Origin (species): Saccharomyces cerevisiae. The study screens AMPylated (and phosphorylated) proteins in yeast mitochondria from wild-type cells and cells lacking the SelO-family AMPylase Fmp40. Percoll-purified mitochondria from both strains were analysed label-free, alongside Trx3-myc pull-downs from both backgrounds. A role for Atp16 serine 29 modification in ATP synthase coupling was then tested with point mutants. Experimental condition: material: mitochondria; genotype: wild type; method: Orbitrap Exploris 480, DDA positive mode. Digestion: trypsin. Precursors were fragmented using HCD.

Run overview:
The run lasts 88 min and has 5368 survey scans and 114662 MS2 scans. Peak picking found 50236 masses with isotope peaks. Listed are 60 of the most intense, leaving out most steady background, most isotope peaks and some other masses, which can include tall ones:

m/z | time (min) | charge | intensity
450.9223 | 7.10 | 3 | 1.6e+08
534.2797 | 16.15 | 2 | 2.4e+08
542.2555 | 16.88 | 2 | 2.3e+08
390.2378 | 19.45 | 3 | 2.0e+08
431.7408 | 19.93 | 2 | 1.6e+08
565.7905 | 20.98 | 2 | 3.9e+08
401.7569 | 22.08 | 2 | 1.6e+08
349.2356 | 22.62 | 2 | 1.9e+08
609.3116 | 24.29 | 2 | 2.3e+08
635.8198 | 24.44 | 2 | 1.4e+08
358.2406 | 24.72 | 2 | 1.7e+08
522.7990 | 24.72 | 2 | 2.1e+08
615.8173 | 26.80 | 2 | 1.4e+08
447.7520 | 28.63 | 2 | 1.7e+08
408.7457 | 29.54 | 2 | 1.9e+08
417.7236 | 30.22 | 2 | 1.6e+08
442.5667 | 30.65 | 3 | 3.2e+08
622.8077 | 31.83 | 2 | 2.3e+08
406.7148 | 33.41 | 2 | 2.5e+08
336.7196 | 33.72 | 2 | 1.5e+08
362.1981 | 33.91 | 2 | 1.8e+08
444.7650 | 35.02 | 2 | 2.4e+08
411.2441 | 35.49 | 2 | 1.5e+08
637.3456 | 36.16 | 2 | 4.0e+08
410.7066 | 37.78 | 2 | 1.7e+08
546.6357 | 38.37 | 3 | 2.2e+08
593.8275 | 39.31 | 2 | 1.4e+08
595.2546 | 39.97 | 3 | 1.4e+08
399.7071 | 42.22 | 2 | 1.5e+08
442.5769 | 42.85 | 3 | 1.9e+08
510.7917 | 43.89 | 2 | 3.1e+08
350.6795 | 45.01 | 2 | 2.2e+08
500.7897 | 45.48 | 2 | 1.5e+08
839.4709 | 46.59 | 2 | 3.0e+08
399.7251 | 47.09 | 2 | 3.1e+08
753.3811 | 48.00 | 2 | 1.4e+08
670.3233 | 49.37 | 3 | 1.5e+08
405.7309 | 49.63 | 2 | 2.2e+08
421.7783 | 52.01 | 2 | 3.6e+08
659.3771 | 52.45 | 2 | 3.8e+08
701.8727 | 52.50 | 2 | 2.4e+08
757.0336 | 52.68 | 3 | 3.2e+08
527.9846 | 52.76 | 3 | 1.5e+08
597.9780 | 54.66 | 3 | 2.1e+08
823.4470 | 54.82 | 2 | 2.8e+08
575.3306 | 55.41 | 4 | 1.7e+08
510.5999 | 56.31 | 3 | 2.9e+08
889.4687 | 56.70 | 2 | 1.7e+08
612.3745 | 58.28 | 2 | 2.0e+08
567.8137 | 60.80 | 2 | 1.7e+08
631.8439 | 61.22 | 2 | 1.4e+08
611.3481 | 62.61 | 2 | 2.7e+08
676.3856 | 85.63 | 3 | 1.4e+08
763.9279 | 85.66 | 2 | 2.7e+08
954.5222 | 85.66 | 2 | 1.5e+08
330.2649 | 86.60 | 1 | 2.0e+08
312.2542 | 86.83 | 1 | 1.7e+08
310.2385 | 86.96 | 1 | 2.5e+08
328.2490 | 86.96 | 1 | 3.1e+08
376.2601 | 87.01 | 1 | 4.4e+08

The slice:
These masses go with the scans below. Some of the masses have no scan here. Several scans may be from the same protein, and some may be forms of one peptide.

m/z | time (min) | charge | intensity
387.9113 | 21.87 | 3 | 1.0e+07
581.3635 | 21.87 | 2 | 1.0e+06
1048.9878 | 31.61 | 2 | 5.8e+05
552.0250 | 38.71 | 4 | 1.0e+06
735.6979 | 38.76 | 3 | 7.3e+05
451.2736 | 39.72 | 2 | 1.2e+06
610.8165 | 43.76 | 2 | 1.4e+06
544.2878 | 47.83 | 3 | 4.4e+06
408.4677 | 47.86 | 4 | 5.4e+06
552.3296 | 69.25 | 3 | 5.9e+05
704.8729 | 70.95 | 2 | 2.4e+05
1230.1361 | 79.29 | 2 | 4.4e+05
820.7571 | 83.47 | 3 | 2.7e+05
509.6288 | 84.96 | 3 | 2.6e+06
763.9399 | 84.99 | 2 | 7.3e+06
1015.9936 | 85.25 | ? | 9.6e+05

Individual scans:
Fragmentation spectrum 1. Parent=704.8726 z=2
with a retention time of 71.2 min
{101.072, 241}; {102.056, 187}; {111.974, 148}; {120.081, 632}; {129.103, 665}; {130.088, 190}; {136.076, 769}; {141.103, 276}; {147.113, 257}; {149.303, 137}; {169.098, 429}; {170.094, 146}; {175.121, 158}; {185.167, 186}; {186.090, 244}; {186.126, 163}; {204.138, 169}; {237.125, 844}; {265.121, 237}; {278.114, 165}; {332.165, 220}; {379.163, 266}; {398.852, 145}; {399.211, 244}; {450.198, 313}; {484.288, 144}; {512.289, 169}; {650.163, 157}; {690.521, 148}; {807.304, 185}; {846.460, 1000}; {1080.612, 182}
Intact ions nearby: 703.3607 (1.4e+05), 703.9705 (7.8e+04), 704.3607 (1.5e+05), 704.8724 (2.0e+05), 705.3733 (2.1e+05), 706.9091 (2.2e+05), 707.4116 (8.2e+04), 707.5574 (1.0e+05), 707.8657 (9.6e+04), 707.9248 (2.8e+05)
Annotation: {"y1-H2O": 129.103, "y1-NH3": 130.088, "Y immonium": 136.076, "y1": 147.113, "NA internal": 186.090, "y2-H2O": 186.126, "a2": 237.125, "b2": 265.121, "YN internal": 278.114, "b3": 379.163, "LPMG internal": 399.211, "b4": 450.198, "PMGLI internal": 512.289, "y8": 846.460}
Putative IDs:
* TYNALPMGLIMGK | 90%
From: Mitochondrial inner membrane protease subunit 1 (IMP1, P28627)

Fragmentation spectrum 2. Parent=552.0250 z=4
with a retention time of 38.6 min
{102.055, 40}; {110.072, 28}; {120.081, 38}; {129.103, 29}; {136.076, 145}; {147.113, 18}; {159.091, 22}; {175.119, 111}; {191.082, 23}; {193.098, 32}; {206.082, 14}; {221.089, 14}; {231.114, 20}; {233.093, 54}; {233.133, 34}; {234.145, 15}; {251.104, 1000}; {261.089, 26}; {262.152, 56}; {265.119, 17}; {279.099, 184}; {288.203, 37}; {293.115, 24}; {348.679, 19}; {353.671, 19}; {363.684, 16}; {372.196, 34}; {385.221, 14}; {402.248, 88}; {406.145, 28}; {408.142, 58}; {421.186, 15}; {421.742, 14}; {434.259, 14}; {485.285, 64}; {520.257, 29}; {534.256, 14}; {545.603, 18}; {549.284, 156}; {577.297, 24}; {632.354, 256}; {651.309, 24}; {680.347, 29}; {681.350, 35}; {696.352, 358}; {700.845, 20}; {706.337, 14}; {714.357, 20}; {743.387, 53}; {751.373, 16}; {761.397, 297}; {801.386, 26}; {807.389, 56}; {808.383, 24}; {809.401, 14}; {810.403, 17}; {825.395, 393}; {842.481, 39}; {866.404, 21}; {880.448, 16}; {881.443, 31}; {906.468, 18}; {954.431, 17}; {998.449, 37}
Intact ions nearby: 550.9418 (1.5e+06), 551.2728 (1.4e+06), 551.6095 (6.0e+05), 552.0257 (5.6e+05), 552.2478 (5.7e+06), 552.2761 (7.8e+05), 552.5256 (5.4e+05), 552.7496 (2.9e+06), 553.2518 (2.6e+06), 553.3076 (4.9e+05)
Annotation: {"E immonium": 102.055, "H immonium": 110.072, "W immonium": 159.091, "y1": 175.119, "y2": 262.152, "y6-H2O++": 348.679, "b5": 520.257, "y5": 577.297, "y12++": 651.309, "y6-H2O": 696.352, "y13++": 700.845, "y6": 714.357, "y7": 801.386}
Putative IDs:
* VPEGHVWVTGDNLSHSLDSR | 90%
From: Mitochondrial inner membrane protease subunit 1 (IMP1, P28627)
Probable co-eluting peptide: DYEFM[Oxidation]NIR, charge 2, m/z 552.25; its peaks: b2 279.099, y2 288.203, y3 402.248, b3 408.142, y4 549.284, y6 825.395

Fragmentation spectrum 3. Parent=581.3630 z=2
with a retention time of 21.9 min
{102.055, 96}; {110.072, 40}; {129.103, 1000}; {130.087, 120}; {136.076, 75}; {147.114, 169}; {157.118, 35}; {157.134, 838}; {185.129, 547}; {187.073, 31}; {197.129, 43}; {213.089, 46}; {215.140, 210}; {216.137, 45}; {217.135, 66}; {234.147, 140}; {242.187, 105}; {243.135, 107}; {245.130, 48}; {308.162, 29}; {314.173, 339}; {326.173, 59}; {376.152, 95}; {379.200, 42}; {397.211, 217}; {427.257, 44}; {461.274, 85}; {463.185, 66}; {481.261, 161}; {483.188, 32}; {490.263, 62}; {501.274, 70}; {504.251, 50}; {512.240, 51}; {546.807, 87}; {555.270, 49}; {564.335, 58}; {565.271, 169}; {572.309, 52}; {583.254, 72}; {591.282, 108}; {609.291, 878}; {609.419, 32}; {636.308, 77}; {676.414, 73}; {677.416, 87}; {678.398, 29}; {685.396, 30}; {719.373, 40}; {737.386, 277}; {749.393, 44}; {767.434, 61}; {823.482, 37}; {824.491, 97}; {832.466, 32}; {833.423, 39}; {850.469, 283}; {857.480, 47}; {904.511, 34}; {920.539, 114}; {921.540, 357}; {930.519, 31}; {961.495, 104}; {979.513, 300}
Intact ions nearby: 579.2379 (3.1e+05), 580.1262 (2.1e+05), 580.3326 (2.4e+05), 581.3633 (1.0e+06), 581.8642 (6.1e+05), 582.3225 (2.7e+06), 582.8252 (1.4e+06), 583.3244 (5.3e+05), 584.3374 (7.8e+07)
Annotation: {"y1-H2O": 129.103, "y1-NH3": 130.087, "Y immonium": 136.076, "y1": 147.114, "b2": 242.187, "y5": 676.414, "y6": 823.482, "y7": 920.539}
Putative IDs:
* LKPFIYRPK | 90%
From: Small ribosomal subunit protein mS27 (MRP13, P12686)

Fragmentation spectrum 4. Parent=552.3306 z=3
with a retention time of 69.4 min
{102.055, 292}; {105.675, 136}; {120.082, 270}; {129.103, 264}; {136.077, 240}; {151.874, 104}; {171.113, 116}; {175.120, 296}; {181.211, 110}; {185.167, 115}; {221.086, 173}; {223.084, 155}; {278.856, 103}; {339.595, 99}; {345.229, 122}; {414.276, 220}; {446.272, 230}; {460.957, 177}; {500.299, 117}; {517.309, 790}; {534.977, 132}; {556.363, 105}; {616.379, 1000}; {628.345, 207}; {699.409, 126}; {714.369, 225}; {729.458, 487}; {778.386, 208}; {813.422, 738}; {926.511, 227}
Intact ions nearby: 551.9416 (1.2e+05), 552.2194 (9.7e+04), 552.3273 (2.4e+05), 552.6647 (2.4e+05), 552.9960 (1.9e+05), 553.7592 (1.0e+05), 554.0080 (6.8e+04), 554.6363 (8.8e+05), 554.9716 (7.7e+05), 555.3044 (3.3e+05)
Annotation: {"GL internal": 171.113, "y1": 175.120, "y3": 345.229, "y4": 446.272, "y5": 517.309, "y6": 616.379, "b6": 628.345, "y7": 729.458, "b8": 813.422, "b9": 926.511}
Putative IDs:
* KNNTGLANILVATLGR | 90%
From: Small ribosomal subunit protein mS27 (MRP13, P12686)

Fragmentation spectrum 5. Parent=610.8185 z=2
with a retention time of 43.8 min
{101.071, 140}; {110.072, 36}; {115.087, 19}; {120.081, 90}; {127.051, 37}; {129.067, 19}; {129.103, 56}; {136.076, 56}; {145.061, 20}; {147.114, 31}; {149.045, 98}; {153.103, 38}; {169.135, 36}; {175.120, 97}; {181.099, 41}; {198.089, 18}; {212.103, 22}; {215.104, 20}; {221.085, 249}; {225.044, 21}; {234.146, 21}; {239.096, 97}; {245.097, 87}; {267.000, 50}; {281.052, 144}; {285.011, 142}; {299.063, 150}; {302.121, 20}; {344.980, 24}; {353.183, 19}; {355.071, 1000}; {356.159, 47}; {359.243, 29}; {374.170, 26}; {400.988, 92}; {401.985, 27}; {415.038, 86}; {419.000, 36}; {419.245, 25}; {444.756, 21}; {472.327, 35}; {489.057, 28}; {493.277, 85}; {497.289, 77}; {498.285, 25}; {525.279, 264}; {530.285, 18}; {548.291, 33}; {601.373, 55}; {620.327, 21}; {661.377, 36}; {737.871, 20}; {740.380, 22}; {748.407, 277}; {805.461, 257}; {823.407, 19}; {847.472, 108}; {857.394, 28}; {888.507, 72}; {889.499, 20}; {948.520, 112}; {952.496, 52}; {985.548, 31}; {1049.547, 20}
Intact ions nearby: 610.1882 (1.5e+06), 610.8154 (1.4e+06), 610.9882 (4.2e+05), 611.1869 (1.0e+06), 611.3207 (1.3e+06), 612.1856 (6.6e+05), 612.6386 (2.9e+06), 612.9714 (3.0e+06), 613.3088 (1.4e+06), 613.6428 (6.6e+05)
Annotation: {"Q immonium": 101.071, "b2-H2O": 127.051, "b2": 145.061, "y1": 175.120, "b4-H2O": 356.159, "b4": 374.170, "y3": 419.245, "y4-H2O": 530.285, "y4": 548.291, "y5": 661.377, "y6": 748.407, "y7": 847.472, "y8": 948.520}
Putative IDs:
* GSQTVSLEIMR | 90%
From: Mitochondrial RNA-splicing protein MRS3 (MRS3, P10566)

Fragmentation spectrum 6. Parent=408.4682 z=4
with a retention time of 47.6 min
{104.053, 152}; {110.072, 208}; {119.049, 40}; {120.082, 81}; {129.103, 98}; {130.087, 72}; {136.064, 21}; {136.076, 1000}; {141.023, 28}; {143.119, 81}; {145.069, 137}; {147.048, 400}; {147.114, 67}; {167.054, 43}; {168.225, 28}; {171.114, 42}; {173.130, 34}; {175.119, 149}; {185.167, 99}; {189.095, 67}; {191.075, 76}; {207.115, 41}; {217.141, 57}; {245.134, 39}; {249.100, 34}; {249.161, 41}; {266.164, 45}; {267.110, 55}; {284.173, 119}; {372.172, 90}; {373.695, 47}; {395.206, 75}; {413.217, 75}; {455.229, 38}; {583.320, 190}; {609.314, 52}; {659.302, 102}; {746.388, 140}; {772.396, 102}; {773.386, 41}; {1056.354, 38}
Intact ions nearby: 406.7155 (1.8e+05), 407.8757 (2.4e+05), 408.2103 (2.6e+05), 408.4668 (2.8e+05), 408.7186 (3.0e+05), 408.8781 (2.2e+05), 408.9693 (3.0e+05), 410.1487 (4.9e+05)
Annotation: {"M immonium": 104.053, "H immonium": 110.072, "y1-H2O": 129.103, "y1-NH3": 130.087, "Y immonium": 136.076, "GL-CO internal": 143.119, "y1": 147.114, "GL internal": 171.114, "y3++": 207.115, "EH-H2O internal": 249.100, "y2-H2O": 266.164, "EH internal": 267.110, "y2": 284.173, "b3": 372.172, "y6++": 373.695, "y3-H2O": 395.206, "y3": 413.217, "y5": 583.320, "b6": 659.302, "y6": 746.388, "b7": 772.396}
Putative IDs:
* YAHMVGLLYGIEHK | 99%
From: Small ribosomal subunit protein mS27 (MRP13, P12686)

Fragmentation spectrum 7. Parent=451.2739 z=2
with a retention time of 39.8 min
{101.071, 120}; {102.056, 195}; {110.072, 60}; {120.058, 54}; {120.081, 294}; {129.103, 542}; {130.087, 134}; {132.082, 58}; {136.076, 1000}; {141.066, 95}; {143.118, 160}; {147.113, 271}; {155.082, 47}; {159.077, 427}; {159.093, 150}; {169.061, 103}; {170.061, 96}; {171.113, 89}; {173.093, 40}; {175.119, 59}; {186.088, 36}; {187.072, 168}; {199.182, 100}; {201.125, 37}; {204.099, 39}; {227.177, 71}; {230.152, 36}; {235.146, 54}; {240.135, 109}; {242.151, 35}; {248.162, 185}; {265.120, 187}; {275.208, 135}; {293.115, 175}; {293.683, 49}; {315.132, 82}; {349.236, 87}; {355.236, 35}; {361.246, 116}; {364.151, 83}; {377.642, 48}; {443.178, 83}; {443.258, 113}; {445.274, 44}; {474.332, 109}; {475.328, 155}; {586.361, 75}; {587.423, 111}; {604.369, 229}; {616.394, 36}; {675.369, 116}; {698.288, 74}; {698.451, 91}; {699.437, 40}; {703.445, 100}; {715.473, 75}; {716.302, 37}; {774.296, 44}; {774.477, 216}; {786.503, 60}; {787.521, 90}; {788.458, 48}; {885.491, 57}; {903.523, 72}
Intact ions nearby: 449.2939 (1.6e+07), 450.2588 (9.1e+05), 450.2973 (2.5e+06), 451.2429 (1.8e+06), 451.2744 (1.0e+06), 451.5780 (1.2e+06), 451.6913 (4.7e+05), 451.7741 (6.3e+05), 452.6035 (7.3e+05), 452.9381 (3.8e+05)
Annotation: {"Q immonium": 101.071, "y1-H2O": 129.103, "y1-NH3": 130.087, "y1": 147.113, "a2": 159.077, "b2-H2O": 169.061, "b2": 187.072, "y2-H2O": 230.152, "y2": 248.162, "b3": 315.132, "y6-H2O++": 349.236, "QIL internal": 355.236, "y3": 361.246, "y4": 474.332, "y5": 587.423, "y6-NH3": 698.451, "y6": 715.473, "y7": 786.503}
Putative IDs:
* N[Deamidated]AQILLTK | 99%
From: Small ribosomal subunit protein mS27 (MRP13, P12686)

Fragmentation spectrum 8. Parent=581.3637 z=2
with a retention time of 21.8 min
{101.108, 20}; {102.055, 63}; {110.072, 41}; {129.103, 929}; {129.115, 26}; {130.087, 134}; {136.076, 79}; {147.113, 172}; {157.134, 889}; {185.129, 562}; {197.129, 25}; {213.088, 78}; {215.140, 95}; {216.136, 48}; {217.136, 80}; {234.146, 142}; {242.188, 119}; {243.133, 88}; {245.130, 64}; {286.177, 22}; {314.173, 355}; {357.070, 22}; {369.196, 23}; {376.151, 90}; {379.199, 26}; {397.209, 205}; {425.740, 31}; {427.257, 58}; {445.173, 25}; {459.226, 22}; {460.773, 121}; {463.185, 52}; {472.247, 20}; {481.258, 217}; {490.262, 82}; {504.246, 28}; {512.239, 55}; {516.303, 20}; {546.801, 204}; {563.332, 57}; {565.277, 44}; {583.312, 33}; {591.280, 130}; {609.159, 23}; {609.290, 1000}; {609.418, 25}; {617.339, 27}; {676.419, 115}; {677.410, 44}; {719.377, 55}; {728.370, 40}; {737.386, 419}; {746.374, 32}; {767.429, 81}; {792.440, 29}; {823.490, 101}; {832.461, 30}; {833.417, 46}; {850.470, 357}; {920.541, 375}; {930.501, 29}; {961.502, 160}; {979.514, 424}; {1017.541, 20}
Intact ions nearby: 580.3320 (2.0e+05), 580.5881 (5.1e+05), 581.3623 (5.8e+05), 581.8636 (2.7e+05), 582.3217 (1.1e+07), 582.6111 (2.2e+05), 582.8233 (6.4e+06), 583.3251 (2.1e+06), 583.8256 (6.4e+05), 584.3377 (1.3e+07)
Same precursor as scan 3 and at about the same time. The peaks in common include scan 3's b2, y1, y5, y6 and y7.
Annotation: {"K immonium": 101.108, "y1-H2O": 129.103, "R immonium": 129.115, "y1-NH3": 130.087, "Y immonium": 136.076, "y1": 147.113, "b2": 242.188, "y7++": 460.773, "y8-NH3++": 516.303, "y4": 563.332, "y5": 676.419, "y6": 823.490, "y7": 920.541}
Putative IDs:
* LKPFIYRPK | 90%
From: Small ribosomal subunit protein mS27 (MRP13, P12686)

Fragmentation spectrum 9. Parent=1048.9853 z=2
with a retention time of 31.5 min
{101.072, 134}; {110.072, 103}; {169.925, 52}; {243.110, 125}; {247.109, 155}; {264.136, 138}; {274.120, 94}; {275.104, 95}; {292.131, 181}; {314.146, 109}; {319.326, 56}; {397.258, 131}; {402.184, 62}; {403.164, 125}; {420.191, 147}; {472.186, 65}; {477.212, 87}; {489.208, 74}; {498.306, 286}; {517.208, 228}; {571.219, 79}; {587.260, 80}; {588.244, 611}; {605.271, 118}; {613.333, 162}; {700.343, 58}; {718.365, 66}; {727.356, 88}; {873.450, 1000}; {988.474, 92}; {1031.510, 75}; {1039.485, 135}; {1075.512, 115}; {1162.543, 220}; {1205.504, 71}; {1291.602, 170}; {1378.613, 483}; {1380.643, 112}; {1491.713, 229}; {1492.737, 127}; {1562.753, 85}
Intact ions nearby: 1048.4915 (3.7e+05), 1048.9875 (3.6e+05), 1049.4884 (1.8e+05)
Annotation: {"a1": 101.072, "H immonium": 110.072, "QN internal": 243.110, "a2": 264.136, "b2-H2O": 274.120, "b2-NH3": 275.104, "b2": 292.131, "QNA internal": 314.146, "y3": 397.258, "b3-H2O": 402.184, "b3-NH3": 403.164, "b3": 420.191, "YQNA internal": 477.212, "y4": 498.306, "b4-NH3": 517.208, "b5-H2O": 587.260, "b5-NH3": 588.244, "b5": 605.271, "y5": 613.333, "b6-H2O": 700.343, "b6": 718.365, "y7": 873.450, "y8": 988.474, "p-H2O++": 1039.485, "y9": 1075.512, "y10": 1162.543, "b11-H2O": 1205.504, "y11": 1291.602, "y12": 1378.613, "y13": 1491.713, "y14": 1562.753}
Putative IDs:
* QYQNALSESSDPYDTHLK picked at isotope +1 | 99%
From: Small ribosomal subunit protein mS27 (MRP13, P12686)

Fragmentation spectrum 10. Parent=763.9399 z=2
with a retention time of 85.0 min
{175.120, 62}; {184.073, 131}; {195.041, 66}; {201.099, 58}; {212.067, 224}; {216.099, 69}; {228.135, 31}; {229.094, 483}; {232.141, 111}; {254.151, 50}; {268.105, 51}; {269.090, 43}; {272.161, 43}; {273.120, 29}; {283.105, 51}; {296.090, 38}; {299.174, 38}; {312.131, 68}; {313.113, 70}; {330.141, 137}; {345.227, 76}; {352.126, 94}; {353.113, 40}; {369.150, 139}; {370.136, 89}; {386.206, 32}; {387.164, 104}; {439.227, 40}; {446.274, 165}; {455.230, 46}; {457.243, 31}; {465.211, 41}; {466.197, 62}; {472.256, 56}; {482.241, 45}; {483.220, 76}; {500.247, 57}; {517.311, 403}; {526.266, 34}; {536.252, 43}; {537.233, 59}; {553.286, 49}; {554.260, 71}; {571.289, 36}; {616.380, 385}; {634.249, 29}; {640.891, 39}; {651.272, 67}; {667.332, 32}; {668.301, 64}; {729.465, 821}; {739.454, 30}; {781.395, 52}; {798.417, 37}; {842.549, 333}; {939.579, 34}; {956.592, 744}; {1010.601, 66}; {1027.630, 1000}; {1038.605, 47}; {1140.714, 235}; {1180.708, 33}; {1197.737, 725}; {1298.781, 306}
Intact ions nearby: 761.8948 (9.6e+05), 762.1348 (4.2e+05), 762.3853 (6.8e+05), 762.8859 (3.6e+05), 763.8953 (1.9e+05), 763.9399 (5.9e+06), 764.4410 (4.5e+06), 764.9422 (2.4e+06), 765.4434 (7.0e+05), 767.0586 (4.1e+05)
Against scan 4, this peptide measures about 128.10 Da lighter. The peaks in common include that scan's y1, y3, y4, y5, y6 and y7. Moved by the same mass: scan 4's b6 to 500.247 (b5 here), b9 to 798.417 (b8 here).
Annotation: {"y1": 175.120, "a2": 201.099, "b2-NH3": 212.067, "NT internal": 216.099, "NI internal": 228.135, "b2": 229.094, "y2": 232.141, "TGL-H2O internal": 254.151, "TGL internal": 272.161, "NTG internal": 273.120, "LAN internal": 299.174, "b3-H2O": 312.131, "b3-NH3": 313.113, "b3": 330.141, "y3": 345.227, "b4-H2O": 369.150, "b4-NH3": 370.136, "NTGL internal": 386.206, "b4": 387.164, "y4": 446.274, "a5": 472.256, "b5-H2O": 482.241, "b5-NH3": 483.220, "b5": 500.247, "y5": 517.311, "b6-NH3": 554.260, "b6": 571.289, "y6": 616.380, "y13-H2O++": 640.891, "b7-NH3": 668.301, "y7": 729.465, "b8": 798.417, "y8": 842.549, "y9": 956.592, "y10-NH3": 1010.601, "y10": 1027.630, "y11": 1140.714, "y12-NH3": 1180.708, "y12": 1197.737, "y13": 1298.781}
Putative IDs:
* NNTGLANILVATLGR | 99%
From: Small ribosomal subunit protein mS27 (MRP13, P12686)

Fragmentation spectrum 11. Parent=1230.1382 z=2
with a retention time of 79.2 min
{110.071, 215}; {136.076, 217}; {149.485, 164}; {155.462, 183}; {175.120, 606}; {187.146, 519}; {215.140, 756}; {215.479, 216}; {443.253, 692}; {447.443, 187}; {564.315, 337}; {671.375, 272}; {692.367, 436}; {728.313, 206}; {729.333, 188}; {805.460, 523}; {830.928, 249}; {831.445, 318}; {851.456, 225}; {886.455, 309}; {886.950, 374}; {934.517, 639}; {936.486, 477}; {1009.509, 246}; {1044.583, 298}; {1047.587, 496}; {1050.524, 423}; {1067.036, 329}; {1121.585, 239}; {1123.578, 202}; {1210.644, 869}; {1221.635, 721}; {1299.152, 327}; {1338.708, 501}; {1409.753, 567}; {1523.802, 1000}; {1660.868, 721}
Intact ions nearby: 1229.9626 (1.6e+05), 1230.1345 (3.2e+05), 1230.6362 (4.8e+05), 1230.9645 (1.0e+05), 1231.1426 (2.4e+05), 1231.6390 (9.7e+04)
Annotation: {"H immonium": 110.071, "Y immonium": 136.076, "y1": 175.120, "a2": 187.146, "b2": 215.140, "b4": 443.253, "y4": 564.315, "y5": 692.367, "y6": 805.460, "y13++": 830.928, "y14-NH3++": 886.455, "y14-NH3++ isotope": 886.950, "y7": 934.517, "b8": 936.486, "y8": 1047.587, "b9": 1050.524, "y9": 1210.644, "p-NH3++": 1221.635, "y10": 1338.708, "y11": 1409.753, "y12": 1523.802, "y13": 1660.868}
Putative IDs:
* TLLDIDQHNAQYLELQEFIR | 99%
From: Small ribosomal subunit protein mS27 (MRP13, P12686)

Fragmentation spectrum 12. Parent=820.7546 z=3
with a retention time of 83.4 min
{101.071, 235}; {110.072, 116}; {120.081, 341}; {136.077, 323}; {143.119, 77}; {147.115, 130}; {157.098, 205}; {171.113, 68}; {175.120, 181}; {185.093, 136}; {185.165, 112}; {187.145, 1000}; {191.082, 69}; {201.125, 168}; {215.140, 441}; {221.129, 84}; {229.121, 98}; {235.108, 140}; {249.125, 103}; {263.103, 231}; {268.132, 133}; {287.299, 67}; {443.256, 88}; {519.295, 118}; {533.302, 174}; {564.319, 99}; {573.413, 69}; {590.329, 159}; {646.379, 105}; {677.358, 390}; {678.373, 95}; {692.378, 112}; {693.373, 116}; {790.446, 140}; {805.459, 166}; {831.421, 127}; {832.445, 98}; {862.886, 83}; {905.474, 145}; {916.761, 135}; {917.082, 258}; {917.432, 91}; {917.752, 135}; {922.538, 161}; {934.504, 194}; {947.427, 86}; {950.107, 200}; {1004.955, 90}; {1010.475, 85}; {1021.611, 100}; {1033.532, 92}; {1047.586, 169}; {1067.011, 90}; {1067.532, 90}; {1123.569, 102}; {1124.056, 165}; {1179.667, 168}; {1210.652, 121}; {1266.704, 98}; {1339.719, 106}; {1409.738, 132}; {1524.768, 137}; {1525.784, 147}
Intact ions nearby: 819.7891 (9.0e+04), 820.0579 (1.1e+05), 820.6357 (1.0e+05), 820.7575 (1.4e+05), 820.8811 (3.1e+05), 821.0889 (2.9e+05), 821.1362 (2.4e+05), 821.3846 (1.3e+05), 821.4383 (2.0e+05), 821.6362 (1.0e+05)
Relative to scan 11, the neutral mass is about 0.98 Da heavier. Recurring here: that scan's y1, y4, y5, y6, y7, y8, y9 and y11. Moved by the same mass, divided by the ion's charge: scan 11's y12 to 1524.768, y13++ to 831.421.
Annotation: {"Q immonium": 101.071, "H immonium": 110.072, "F immonium": 120.081, "Y immonium": 136.077, "y1": 175.120, "a2": 187.145, "b2": 215.140, "b4": 443.256, "y4": 564.319, "y5": 692.378, "y6": 805.459, "y13++": 831.421, "y7": 934.504, "y8": 1047.586, "y17++": 1067.011, "y18++": 1123.569, "y9": 1210.652, "y11": 1409.738, "y12": 1524.768, "y12 isotope": 1525.784}
Putative IDs:
* TLLDIDQHN[Deamidated]AQYLELQEFIR | 95%
From: Small ribosomal subunit protein mS27 (MRP13, P12686)

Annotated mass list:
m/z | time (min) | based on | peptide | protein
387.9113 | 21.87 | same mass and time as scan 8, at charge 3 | LKPFIYRPK | MRP13
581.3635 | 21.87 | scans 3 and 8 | LKPFIYRPK | MRP13
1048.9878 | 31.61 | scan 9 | QYQNALSESSDPYDTHLK picked at isotope +1 | MRP13
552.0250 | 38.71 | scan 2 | VPEGHVWVTGDNLSHSLDSR | IMP1
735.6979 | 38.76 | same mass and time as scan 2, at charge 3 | VPEGHVWVTGDNLSHSLDSR | IMP1
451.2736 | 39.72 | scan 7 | N[Deamidated]AQILLTK | MRP13
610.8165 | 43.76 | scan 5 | GSQTVSLEIMR | MRS3
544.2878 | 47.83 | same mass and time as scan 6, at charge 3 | YAHMVGLLYGIEHK | MRP13
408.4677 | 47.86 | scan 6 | YAHMVGLLYGIEHK | MRP13
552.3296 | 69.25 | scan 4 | KNNTGLANILVATLGR | MRP13
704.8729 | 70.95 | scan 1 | TYNALPMGLIMGK | IMP1
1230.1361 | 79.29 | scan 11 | TLLDIDQHNAQYLELQEFIR | MRP13
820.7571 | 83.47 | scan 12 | TLLDIDQHN[Deamidated]AQYLELQEFIR | MRP13
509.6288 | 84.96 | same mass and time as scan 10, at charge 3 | NNTGLANILVATLGR | MRP13
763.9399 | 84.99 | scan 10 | NNTGLANILVATLGR | MRP13
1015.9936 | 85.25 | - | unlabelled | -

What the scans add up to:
- Scans 1 and 2: 2 peptides of Mitochondrial inner membrane protease subunit 1 (IMP1, P28627). These scans cover residues 121-153 of its 190 residues.
- Scans 3, 4, 6, 7, 8, 9, 10, 11 and 12: 7 peptides of Small ribosomal subunit protein mS27 (MRP13, P12686). These scans cover residues 61-77, 156-169, 222-237 and 283-320 of its 339 residues.